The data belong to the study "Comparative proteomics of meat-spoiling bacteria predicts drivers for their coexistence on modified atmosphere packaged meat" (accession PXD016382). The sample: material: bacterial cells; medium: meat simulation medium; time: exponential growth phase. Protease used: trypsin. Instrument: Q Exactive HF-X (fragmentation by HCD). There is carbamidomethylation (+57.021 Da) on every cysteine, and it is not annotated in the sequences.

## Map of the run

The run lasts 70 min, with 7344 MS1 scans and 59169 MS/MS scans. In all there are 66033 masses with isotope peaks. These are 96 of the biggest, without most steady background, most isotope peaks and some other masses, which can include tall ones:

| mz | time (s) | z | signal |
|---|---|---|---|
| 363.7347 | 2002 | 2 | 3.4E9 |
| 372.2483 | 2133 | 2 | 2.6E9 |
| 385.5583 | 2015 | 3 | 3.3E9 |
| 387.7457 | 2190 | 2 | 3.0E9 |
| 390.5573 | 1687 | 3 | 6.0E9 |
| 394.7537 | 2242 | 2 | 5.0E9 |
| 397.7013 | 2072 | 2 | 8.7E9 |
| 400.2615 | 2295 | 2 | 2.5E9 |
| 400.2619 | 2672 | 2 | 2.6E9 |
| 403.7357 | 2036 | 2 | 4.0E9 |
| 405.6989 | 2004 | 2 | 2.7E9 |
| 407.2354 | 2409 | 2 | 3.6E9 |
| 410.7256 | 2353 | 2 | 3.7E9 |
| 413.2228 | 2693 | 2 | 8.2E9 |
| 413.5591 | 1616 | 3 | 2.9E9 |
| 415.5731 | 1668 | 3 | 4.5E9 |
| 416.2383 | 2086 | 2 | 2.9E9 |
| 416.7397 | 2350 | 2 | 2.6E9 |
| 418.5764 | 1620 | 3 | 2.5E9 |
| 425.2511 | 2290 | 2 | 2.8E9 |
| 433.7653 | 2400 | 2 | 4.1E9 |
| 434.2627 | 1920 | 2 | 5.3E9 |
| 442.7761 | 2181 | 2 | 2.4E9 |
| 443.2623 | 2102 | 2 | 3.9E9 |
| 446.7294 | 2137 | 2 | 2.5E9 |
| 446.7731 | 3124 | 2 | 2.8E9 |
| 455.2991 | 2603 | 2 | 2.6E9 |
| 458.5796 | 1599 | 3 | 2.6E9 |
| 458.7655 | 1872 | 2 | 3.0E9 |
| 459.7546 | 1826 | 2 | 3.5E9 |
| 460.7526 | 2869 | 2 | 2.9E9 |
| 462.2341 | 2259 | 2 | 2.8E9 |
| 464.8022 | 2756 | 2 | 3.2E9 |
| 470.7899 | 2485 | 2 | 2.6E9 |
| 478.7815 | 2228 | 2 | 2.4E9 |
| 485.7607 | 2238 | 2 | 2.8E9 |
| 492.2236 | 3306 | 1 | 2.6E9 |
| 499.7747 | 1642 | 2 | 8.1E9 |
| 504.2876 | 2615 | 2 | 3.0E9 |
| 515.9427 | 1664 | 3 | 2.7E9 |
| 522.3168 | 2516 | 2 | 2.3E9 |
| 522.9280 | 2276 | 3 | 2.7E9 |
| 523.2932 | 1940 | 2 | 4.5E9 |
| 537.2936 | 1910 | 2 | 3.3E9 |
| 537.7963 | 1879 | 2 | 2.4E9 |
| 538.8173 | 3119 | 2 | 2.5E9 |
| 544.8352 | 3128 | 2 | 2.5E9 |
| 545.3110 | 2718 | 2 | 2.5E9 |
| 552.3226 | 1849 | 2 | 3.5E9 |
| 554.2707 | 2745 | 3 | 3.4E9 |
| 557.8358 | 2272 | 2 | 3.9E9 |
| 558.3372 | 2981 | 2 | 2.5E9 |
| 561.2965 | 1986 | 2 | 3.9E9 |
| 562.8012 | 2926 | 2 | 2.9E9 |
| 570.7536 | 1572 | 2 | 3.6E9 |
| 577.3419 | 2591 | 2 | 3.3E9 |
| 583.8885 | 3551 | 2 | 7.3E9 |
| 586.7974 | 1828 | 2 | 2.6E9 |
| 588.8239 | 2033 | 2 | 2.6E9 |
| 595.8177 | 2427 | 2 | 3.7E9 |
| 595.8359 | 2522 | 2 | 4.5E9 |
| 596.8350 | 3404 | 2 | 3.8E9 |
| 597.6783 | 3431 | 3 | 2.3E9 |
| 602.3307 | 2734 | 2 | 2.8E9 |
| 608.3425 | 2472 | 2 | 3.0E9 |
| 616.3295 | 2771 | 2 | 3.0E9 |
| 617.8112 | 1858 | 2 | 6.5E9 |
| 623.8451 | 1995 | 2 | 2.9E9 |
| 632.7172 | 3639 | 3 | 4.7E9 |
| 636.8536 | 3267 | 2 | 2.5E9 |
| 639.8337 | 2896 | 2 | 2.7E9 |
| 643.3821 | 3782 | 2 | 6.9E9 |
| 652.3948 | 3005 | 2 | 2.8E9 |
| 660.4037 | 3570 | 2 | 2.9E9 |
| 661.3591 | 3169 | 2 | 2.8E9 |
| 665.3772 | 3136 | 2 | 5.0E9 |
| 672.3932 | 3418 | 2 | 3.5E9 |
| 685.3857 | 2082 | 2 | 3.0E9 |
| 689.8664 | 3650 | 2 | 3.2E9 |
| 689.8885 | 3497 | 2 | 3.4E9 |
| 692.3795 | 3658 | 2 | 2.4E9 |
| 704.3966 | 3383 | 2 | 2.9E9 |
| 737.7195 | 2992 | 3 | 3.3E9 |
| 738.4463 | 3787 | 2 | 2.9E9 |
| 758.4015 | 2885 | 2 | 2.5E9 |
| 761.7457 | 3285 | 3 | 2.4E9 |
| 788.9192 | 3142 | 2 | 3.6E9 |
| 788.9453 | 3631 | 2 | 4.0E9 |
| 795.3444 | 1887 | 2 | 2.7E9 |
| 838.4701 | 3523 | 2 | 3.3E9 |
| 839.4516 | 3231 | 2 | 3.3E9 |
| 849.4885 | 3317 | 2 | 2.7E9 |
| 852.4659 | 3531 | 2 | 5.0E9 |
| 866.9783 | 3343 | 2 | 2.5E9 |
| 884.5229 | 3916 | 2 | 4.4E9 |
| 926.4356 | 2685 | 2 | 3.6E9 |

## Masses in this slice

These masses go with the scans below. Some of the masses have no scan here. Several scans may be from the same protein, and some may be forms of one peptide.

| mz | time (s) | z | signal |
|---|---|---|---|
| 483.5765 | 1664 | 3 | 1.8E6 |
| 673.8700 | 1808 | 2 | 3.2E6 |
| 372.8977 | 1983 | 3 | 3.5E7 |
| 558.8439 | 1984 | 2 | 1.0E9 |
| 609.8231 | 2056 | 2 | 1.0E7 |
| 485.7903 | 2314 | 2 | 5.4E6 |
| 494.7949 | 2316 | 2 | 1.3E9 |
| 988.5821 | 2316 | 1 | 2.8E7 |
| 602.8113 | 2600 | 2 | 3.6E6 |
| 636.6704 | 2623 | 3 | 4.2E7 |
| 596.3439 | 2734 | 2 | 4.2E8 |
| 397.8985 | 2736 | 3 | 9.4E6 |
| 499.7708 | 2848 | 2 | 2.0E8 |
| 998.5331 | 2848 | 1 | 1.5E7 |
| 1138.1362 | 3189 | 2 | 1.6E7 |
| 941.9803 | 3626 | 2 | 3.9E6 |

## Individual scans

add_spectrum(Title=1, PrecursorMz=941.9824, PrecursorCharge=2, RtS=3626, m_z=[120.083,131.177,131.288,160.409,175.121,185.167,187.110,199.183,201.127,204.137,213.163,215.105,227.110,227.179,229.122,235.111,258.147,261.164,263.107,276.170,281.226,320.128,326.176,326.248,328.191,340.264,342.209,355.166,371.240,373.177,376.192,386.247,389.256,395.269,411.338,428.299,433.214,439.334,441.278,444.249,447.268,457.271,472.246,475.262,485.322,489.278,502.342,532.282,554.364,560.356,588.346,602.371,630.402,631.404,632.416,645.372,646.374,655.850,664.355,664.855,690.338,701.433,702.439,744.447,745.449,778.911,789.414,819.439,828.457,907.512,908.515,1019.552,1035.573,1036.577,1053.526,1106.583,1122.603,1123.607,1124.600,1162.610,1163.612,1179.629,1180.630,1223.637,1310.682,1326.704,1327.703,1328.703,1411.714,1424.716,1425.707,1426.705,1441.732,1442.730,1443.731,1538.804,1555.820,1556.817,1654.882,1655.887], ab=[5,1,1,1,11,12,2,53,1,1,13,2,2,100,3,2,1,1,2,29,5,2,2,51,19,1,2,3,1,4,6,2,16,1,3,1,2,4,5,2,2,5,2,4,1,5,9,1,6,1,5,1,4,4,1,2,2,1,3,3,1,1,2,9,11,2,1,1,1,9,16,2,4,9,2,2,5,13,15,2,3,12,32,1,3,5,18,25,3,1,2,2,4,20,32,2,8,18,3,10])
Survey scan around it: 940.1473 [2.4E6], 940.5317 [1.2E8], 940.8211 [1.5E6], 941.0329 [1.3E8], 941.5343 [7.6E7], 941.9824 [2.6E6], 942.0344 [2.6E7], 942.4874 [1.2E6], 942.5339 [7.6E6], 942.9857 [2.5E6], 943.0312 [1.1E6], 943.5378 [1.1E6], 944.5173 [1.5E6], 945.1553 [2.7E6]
Candidate peptides:
- DVTGVTSVATYVEDIEGK - probable, 90%
Fragment annotation: 187.11 [a2], 204.14 [y2], 215.11 [b2], 355.17 [b4-H2O], 373.18 [b4], 444.25 [a5], 472.25 [b5], 690.34 [y6], 789.41 [y7], 1053.53 [y9], 1223.64 [y11], 1411.71 [y13]
Another precursor seems to contribute: IIVLDFGSQYNQLITR (2+), giving 175.12 [y1], 227.18 [b2], 276.17 [y2], 326.25 [b3], 389.26 [y3], 439.33 [b4], 502.34 [y4], 554.36 [b5], 630.40 [y5], 701.43 [b6], 744.45 [y6], 907.51 [y7], 1035.57 [y8], 1122.60 [y9], 1179.63 [y10], 1326.70 [y11], 1441.73 [y12]

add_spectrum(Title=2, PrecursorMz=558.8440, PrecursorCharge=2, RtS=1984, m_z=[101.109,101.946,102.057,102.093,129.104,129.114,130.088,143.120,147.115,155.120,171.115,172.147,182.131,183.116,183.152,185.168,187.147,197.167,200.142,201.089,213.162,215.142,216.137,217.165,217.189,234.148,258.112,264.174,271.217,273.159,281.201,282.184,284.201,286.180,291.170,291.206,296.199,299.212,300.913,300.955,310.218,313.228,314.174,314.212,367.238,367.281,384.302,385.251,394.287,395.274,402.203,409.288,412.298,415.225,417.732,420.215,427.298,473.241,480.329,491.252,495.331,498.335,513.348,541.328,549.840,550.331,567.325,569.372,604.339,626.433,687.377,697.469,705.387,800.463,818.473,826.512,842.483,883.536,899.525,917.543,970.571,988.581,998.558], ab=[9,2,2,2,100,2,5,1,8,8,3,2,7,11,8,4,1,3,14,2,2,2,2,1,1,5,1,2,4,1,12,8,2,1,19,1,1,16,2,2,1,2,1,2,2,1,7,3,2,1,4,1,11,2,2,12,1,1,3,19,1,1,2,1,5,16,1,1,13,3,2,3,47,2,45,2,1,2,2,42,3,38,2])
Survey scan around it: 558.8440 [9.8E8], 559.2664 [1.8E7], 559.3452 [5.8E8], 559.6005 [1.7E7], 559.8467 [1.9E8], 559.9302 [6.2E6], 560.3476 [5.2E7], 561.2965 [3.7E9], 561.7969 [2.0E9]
Candidate peptides:
- KAVITLAEGSK - confident, 99%
Fragment annotation: 101.11 [a1], 102.06 [immonium E], 129.10 [y1-H2O], 130.09 [y1-NH3], 143.12 [AV-CO internal], 147.12 [y1], 171.12 [AV internal], 172.15 [a2], 182.13 [b2-H2O], 183.12 [b2-NH3], 185.17 [VI-CO internal], 187.15 [IT-CO internal], 200.14 [b2], 201.09 [AE internal], 213.16 [VI internal], 215.14 [IT internal], 216.14 [y2-H2O], 234.15 [y2], 258.11 [AEG internal], 271.22 [a3], 273.16 [y3-H2O], 281.20 [b3-H2O], 282.18 [b3-NH3], 284.20 [AVI internal], 286.18 [TLA internal], 291.17 [y3], 296.20 [VIT-H2O internal], 299.21 [b3], 314.17 [LAE internal], 314.21 [VIT internal], 384.30 [a4], 385.25 [AVIT internal], 394.29 [b4-H2O], 395.27 [b4-NH3], 402.20 [y4-H2O], 412.30 [b4], 415.23 [TLAE internal], 420.22 [y4], 427.30 [VITL internal], 473.24 [y5-H2O], 491.25 [y5], 495.33 [b5-H2O], 513.35 [b5], 549.84 [precursor-H2O++], 550.33 [precursor-NH3++], 604.34 [y6], 626.43 [b6], 687.38 [y7-H2O], 697.47 [b7], 705.39 [y7], 800.46 [y8-H2O], 818.47 [y8], 826.51 [b8], 883.54 [b9], 899.53 [y9-H2O], 917.54 [y9], 970.57 [b10], 988.58 [y10]

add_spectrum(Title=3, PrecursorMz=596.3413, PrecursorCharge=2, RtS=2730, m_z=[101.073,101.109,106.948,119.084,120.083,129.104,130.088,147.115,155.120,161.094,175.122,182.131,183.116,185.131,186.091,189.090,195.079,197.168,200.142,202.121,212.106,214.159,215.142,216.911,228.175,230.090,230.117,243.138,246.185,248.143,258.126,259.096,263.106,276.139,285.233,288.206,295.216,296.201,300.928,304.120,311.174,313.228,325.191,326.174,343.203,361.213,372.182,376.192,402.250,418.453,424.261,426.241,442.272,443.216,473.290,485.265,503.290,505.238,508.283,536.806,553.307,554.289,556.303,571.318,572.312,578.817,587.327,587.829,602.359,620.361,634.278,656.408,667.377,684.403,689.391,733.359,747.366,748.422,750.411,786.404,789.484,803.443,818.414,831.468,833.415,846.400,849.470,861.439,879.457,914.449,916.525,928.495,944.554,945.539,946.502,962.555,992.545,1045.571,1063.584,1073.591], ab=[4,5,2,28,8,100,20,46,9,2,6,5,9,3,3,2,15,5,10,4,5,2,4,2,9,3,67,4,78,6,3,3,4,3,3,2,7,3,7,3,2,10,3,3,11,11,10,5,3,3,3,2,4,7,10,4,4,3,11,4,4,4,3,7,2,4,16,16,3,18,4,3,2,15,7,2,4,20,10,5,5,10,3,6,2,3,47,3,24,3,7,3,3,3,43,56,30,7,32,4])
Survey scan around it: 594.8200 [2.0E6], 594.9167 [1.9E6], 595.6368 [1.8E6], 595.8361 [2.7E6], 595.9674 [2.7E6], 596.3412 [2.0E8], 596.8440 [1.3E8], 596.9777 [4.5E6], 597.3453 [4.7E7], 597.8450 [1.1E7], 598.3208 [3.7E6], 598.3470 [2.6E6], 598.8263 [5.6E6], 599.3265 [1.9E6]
Candidate peptides:
- KAIEEIFDVK - confident, 99%
Fragment annotation: 101.11 [a1], 120.08 [immonium F], 129.10 [y1-H2O], 130.09 [y1-NH3], 147.12 [y1], 182.13 [b2-H2O], 183.12 [b2-NH3], 185.13 [AI internal], 200.14 [b2], 215.14 [IE-CO internal], 228.18 [y2-H2O], 243.14 [IE internal], 246.19 [y2], 259.10 [EE internal], 263.11 [FD internal], 285.23 [a3], 295.22 [b3-H2O], 296.20 [b3-NH3], 313.23 [b3], 343.20 [y3-H2O], 361.21 [y3], 372.18 [IEE internal], 376.19 [IFD internal], 424.26 [b4-H2O], 442.27 [b4], 485.27 [IEEI internal], 505.24 [EIFD internal], 508.28 [y4], 553.31 [b5-H2O], 554.29 [b5-NH3], 571.32 [b5], 587.83 [precursor-NH3++], 656.41 [a6], 667.38 [b6-NH3], 684.40 [b6], 750.41 [y6], 831.47 [b7], 879.46 [y7], 928.50 [b8-H2O], 946.50 [b8], 992.55 [y8], 1045.57 [b9], 1063.58 [y9]

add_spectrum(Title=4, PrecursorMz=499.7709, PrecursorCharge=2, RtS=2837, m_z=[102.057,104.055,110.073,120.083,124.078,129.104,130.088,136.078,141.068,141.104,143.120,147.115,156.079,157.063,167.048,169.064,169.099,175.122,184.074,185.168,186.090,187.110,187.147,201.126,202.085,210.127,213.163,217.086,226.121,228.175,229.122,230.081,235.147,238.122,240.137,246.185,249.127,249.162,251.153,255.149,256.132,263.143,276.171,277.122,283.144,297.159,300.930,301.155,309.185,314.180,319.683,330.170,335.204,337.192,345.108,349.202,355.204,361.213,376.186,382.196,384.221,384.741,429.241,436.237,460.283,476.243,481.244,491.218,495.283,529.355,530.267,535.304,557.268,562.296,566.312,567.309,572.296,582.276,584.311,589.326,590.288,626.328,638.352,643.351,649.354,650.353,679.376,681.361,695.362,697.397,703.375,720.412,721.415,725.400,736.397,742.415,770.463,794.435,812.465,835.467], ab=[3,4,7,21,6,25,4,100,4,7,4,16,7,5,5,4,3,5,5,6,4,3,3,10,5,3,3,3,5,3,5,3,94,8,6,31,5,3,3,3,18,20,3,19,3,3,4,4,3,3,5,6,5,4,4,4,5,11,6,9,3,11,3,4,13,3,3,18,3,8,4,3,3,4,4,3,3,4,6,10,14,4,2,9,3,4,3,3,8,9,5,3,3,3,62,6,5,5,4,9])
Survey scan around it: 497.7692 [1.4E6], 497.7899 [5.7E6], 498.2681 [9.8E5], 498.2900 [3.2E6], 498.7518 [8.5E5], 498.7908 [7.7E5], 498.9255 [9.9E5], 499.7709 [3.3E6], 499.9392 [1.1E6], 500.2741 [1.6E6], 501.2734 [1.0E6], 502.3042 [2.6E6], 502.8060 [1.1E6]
Candidate peptides:
- YVFEVDVK - confident, 99%
Fragment annotation: 102.06 [immonium E], 120.08 [immonium F], 129.10 [y1-H2O], 130.09 [y1-NH3], 136.08 [immonium Y], 147.12 [y1], 201.13 [EV-CO internal], 228.18 [y2-H2O], 229.12 [EV internal], 235.15 [a2], 246.19 [y2], 249.13 [FE-CO internal], 263.14 [b2], 277.12 [FE internal], 361.21 [y3], 460.28 [y4], 491.22 [FEVD internal], 572.30 [y5-NH3], 589.33 [y5], 736.40 [y6], 835.47 [y7]

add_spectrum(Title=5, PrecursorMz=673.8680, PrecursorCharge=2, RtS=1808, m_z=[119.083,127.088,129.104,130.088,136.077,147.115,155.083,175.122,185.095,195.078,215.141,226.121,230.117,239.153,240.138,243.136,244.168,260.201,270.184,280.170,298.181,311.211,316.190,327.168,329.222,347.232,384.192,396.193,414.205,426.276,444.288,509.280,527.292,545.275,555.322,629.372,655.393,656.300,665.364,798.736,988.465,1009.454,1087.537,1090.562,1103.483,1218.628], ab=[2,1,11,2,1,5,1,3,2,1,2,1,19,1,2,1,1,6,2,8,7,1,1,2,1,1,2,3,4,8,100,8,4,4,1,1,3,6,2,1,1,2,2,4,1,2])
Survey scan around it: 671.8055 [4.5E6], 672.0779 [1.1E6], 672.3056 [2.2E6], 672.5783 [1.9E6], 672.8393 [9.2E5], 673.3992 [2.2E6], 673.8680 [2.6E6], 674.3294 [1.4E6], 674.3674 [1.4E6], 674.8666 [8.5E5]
Candidate peptides:
- KQSANMQEAVIK - probable, 90%
Fragment annotation: 129.10 [y1-H2O], 130.09 [y1-NH3], 147.12 [y1], 239.15 [b2-H2O], 240.14 [b2-NH3], 260.20 [y2], 327.17 [b3-NH3], 988.47 [b9], 1087.54 [b10], 1090.56 [y10], 1218.63 [y11]

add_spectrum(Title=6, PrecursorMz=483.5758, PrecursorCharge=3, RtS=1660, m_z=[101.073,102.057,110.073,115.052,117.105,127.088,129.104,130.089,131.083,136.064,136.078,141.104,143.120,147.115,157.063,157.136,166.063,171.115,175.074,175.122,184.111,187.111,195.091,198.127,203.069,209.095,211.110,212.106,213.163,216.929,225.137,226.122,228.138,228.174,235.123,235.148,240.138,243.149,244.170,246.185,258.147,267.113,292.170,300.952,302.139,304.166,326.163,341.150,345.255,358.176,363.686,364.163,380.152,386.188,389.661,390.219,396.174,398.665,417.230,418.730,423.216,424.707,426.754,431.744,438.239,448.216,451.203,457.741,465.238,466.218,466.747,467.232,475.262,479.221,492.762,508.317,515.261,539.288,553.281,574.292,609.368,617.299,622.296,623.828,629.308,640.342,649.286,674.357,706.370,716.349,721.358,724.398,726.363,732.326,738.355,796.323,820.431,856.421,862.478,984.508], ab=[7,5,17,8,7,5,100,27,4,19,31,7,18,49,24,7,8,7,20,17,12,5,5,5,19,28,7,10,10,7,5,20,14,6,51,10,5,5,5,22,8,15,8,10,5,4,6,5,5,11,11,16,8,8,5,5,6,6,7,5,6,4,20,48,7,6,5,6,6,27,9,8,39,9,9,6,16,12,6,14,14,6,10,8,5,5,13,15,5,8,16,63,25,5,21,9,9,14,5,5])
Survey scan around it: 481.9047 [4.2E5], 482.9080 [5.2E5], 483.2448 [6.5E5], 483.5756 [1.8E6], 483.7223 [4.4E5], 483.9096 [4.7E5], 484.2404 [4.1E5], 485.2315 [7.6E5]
Candidate peptides:
- SDVYKDTTTYQK - confident, 99%
Fragment annotation: 101.07 [immonium Q], 129.10 [y1-H2O], 130.09 [y1-NH3], 136.08 [immonium Y], 147.12 [y1], 175.07 [a2], 203.07 [b2], 211.11 [y3-NH3++], 258.15 [y2-NH3], 302.14 [b3], 438.24 [y3], 492.76 [y8++], 539.29 [y4], 574.29 [y9++], 623.83 [y10++], 640.34 [y5], 856.42 [y7], 984.51 [y8]

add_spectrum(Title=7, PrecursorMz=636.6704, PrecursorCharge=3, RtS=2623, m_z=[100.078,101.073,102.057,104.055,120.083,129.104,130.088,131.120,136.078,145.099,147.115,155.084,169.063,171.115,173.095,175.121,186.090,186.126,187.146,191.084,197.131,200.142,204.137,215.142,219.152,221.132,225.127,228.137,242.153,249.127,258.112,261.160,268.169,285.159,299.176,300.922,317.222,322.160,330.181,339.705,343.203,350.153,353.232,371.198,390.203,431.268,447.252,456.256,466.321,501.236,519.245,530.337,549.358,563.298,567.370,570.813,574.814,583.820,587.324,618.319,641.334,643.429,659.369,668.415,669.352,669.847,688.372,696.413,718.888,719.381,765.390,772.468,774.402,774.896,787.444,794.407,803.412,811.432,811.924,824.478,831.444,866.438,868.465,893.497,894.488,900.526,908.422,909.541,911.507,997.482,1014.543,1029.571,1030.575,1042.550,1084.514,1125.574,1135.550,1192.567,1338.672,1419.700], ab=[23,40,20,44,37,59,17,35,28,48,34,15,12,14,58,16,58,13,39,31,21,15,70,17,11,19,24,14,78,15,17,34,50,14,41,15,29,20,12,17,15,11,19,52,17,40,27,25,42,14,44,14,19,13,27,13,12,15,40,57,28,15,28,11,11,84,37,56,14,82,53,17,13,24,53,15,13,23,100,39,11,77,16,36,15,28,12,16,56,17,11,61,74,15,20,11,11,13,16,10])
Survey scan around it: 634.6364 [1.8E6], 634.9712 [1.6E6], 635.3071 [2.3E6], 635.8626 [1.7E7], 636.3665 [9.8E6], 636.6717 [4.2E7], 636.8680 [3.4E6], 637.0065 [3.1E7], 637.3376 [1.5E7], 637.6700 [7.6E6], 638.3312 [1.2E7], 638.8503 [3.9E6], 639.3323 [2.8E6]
Candidate peptides:
- RPVITEQSMTFVEENK - probable, 90%
Fragment annotation: 101.07 [immonium Q], 102.06 [immonium E], 104.06 [immonium M], 120.08 [immonium F], 129.10 [y1-H2O], 130.09 [y1-NH3], 147.12 [y1], 261.16 [y2], 339.71 [b6-H2O++], 353.23 [b3], 390.20 [y3], 447.25 [b8-H2O++], 456.26 [b8++], 466.32 [b4], 501.24 [y4-H2O], 519.25 [y4], 549.36 [b5-H2O], 563.30 [b10-H2O++], 567.37 [b5], 618.32 [y5], 668.42 [a6], 696.41 [b6], 765.39 [y6], 824.48 [b7], 866.44 [y7], 893.50 [b8-H2O], 894.49 [b8-NH3], 911.51 [b8], 997.48 [y8], 1042.55 [b9], 1084.51 [y9]
Another precursor seems to contribute: ATIGQVGNEQHELVNIGK (3+), giving 173.10 [b2], 204.14 [y2], 317.22 [y3], 343.20 [b4], 431.27 [y4], 530.34 [y5], 772.47 [y7]

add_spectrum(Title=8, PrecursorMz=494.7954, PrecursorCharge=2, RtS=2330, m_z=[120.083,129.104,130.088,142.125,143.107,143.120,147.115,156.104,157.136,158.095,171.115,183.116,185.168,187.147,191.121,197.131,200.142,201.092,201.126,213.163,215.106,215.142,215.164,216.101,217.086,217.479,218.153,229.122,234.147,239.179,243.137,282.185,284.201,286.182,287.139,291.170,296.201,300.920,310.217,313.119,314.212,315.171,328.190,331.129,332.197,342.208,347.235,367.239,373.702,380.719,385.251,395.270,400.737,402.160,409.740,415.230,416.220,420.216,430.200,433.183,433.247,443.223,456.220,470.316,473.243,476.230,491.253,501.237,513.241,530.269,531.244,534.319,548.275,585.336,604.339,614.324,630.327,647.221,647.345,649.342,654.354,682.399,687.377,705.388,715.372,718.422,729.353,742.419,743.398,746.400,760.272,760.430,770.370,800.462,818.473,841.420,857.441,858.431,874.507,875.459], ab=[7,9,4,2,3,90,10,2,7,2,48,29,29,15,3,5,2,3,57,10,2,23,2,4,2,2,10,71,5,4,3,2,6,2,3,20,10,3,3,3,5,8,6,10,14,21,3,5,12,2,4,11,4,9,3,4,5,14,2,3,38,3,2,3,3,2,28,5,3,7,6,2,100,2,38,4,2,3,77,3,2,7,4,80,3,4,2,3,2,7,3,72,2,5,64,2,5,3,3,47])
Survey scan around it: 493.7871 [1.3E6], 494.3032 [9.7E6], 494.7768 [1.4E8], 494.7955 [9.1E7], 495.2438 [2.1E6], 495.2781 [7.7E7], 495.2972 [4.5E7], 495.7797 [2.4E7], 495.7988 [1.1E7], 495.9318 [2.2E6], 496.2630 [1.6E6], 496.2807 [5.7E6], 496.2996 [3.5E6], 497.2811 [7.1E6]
Compared with scan 2, this peptide measures about 128.10 Da lighter. Recurring here: that scan's y1, y2, y3, y4, y5, y6, y7 and y8. Shifted by that mass: that scan's b3 to 171.12 (b2 here), b4 to 284.20 (b3 here), b5 to 385.25 (b4 here).
Candidate peptides:
- AVITLAEGSK - confident, 99%
Fragment annotation: 129.10 [y1-H2O], 130.09 [y1-NH3], 143.12 [a2], 147.12 [y1], 171.12 [b2], 234.15 [y2], 284.20 [b3], 286.18 [TLA internal], 291.17 [y3], 296.20 [VIT-H2O internal], 314.21 [VIT internal], 367.24 [b4-H2O], 385.25 [b4], 400.74 [y8-H2O++], 409.74 [y8++], 420.22 [y4], 473.24 [y5-H2O], 491.25 [y5], 604.34 [y6], 687.38 [y7-H2O], 705.39 [y7], 800.46 [y8-H2O], 818.47 [y8]

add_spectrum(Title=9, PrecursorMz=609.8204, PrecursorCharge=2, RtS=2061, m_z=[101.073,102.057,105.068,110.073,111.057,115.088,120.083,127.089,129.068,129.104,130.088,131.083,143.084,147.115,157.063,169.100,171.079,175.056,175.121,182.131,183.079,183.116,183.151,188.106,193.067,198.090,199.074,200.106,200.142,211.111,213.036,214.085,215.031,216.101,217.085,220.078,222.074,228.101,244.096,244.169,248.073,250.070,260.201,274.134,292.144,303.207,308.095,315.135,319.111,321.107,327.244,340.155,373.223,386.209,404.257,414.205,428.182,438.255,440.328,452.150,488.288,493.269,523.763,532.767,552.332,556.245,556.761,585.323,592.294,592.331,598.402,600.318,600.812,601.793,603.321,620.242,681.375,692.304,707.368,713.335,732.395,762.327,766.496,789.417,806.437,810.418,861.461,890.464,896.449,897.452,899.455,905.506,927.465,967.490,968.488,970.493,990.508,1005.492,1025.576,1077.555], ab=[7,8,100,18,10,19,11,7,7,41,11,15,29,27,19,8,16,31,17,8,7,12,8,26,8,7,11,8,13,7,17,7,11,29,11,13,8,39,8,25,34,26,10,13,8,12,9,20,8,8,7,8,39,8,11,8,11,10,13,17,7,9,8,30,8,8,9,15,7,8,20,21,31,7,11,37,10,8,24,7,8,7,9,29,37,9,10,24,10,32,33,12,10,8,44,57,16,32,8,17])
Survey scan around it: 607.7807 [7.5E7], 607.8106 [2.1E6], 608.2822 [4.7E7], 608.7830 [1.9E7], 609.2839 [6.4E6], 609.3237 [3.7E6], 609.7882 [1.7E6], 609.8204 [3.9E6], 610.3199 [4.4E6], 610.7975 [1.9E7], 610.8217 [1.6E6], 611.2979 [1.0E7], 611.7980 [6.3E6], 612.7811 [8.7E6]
Candidate peptides: no reliable match

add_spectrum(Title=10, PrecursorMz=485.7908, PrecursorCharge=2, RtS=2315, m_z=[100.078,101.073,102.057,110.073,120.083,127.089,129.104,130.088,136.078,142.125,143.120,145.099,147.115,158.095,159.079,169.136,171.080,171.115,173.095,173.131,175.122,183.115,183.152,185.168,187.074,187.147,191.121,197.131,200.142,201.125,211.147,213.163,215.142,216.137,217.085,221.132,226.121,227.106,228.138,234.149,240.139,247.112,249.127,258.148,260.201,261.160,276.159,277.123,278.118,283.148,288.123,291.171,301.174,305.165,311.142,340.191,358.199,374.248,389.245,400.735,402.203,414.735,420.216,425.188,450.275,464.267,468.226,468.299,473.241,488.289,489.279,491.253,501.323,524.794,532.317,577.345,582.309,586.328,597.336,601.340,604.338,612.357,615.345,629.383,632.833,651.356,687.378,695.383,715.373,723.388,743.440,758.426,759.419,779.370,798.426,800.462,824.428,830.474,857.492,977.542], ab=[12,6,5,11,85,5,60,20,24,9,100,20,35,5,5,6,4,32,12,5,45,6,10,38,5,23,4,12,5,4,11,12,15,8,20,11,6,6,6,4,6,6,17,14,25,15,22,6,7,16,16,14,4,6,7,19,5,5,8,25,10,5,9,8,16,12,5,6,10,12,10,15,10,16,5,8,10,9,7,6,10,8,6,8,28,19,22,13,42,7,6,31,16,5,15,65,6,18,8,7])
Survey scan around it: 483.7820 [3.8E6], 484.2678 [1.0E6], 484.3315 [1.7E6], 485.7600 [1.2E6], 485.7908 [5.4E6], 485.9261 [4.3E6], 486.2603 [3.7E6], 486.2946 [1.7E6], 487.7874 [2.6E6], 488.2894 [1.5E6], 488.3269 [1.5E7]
Relative to scan 8, the neutral mass is about 18.01 Da lighter. Shared peaks include scan 8's b2, y1, y2, y3, y4, y5 and y6. Shifted by that mass, divided by the ion's charge: scan 8's y7 to 687.38, y8 to 800.46, y8++ to 400.74.
Candidate peptides:
- AVIT[Dehydrated]LAEGSK - probable, 90%
Fragment annotation: 102.06 [immonium E], 129.10 [y1-H2O], 130.09 [y1-NH3], 143.12 [a2], 147.12 [y1], 171.12 [b2], 216.14 [y2-H2O], 234.15 [y2], 291.17 [y3], 400.74 [y8++], 402.20 [y4-H2O], 420.22 [y4], 450.28 [y9++], 473.24 [y5-H2O], 491.25 [y5], 586.33 [y6-H2O], 604.34 [y6], 687.38 [y7], 800.46 [y8]

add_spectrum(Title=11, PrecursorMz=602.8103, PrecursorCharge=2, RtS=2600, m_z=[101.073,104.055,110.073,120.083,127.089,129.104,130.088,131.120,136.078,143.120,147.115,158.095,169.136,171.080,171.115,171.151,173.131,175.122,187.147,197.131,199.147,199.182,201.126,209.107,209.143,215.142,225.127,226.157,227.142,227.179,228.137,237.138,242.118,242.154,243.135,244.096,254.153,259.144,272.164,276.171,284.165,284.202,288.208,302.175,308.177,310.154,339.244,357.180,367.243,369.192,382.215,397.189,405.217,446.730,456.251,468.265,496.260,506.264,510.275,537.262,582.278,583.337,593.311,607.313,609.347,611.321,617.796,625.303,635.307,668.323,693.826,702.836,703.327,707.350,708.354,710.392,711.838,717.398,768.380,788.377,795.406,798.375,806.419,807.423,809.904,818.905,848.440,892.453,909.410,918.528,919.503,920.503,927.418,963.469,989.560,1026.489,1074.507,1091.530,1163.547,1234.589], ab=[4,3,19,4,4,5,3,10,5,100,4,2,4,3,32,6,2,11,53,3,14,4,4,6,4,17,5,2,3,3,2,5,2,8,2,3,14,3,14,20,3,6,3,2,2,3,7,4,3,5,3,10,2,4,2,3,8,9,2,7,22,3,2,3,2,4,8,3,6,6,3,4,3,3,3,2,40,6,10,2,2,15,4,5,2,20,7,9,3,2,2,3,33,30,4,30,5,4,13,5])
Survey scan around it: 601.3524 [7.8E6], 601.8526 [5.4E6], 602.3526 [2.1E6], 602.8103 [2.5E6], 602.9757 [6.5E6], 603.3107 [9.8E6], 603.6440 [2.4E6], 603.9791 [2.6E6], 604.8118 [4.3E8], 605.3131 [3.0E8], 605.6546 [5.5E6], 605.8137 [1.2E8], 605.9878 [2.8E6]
Candidate peptides:
- IQDMDNSLLR - probable, 90%
Fragment annotation: 101.07 [immonium Q], 104.06 [immonium M], 158.10 [y1-NH3], 175.12 [y1], 225.13 [b2-NH3], 242.15 [b2], 288.21 [y2], 357.18 [b3], 537.26 [y9-H2O++], 717.40 [y6], 848.44 [y7], 963.47 [y8], 1074.51 [y9-NH3], 1091.53 [y9]
Another precursor seems to contribute: GITISTAHVEYETETR (3+), giving 171.12 [b2], 272.16 [b3], 276.17 [y2], 405.22 [y3], 506.26 [y4], 635.31 [y5], 798.38 [y6], 927.42 [y7], 1026.49 [y8], 1163.55 [y9], 1234.59 [y10]

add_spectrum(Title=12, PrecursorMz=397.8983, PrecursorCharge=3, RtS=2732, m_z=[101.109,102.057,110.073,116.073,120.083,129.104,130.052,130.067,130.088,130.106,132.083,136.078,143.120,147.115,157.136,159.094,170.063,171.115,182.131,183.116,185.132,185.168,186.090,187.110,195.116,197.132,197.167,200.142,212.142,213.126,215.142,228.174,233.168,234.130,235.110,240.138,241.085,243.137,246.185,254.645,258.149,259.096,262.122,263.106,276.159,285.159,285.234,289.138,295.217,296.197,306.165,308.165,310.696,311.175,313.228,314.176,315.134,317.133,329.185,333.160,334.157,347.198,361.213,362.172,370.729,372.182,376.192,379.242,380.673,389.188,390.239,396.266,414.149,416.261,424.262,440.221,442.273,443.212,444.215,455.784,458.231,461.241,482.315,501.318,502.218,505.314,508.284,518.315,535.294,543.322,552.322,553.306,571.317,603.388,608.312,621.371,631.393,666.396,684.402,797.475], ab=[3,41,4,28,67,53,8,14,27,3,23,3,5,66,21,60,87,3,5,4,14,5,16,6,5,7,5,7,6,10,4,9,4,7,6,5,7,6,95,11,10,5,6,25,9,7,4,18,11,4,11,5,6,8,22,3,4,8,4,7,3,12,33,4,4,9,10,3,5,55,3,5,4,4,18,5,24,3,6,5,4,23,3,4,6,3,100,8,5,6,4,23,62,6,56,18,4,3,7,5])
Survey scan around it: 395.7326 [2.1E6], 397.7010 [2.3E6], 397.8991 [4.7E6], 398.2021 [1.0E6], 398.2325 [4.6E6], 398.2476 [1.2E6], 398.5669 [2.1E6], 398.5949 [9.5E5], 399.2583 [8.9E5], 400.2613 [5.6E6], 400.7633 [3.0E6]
The same neutral mass as scan 3, at another charge and at about the same time. Shared peaks include scan 3's b3, b4, b5, b6, y1, y2, y3 and y4.
Candidate peptides:
- KAIEEIFDVK - confident, 99%
Fragment annotation: 101.11 [a1], 102.06 [immonium E], 120.08 [immonium F], 129.10 [y1-H2O], 130.09 [y1-NH3], 147.12 [y1], 157.14 [AI-CO internal], 182.13 [b2-H2O], 183.12 [b2-NH3], 185.13 [AI internal], 200.14 [b2], 213.13 [b4-NH3++], 215.14 [IE-CO internal], 228.17 [y2-H2O], 235.11 [FD-CO internal], 241.09 [EE-H2O internal], 243.14 [IE internal], 246.19 [y2], 254.65 [y4++], 259.10 [EE internal], 263.11 [FD internal], 285.23 [a3], 295.22 [b3-H2O], 313.23 [b3], 314.18 [AIE internal], 361.21 [y3], 372.18 [IEE internal], 376.19 [IFD internal], 424.26 [b4-H2O], 442.27 [b4], 508.28 [y4], 543.32 [a5], 553.31 [b5-H2O], 571.32 [b5], 621.37 [y5], 666.40 [b6-H2O], 684.40 [b6]

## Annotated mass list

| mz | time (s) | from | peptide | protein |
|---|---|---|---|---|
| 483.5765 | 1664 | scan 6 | SDVYKDTTTYQK | SSD domain-containing protein (A0A1D2LNN9) |
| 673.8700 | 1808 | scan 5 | KQSANMQEAVIK | SSD domain-containing protein (A0A1D2LNN9) |
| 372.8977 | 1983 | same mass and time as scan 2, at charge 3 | KAVITLAEGSK | rplW |
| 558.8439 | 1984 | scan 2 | KAVITLAEGSK | rplW |
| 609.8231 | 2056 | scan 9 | unknown | - |
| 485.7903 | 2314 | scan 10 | AVIT[Dehydrated]LAEGSK | rplW |
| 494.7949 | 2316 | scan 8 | AVITLAEGSK | rplW |
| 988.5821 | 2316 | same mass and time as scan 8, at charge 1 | AVITLAEGSK | rplW |
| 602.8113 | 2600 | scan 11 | IQDMDNSLLR | SSD domain-containing protein (A0A1D2LNN9) |
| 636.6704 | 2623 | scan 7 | RPVITEQSMTFVEENK | rplW |
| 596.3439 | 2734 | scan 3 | KAIEEIFDVK | rplW |
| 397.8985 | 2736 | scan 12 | KAIEEIFDVK | rplW |
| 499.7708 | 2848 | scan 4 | YVFEVDVK | rplW |
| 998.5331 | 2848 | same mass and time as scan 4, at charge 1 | YVFEVDVK | rplW |
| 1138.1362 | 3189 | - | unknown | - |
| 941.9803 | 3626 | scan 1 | DVTGVTSVATYVEDIEGK | SSD domain-containing protein (A0A1D2LNN9) |

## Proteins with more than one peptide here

- Scans 1, 5, 6 and 11: 4 peptides of SSD domain-containing protein (CNY62_04880, A0A1D2LNN9). These scans cover residues 51-62, 224-235, 240-249 and 602-619 of its 861 residues.
- Scans 2, 3, 4, 7, 8, 10 and 12: 5 peptides of Large ribosomal subunit protein uL23 (rplW, A0A1D2LV84). These scans cover residues 9-32, 40-49 and 77-87 of its 94 residues.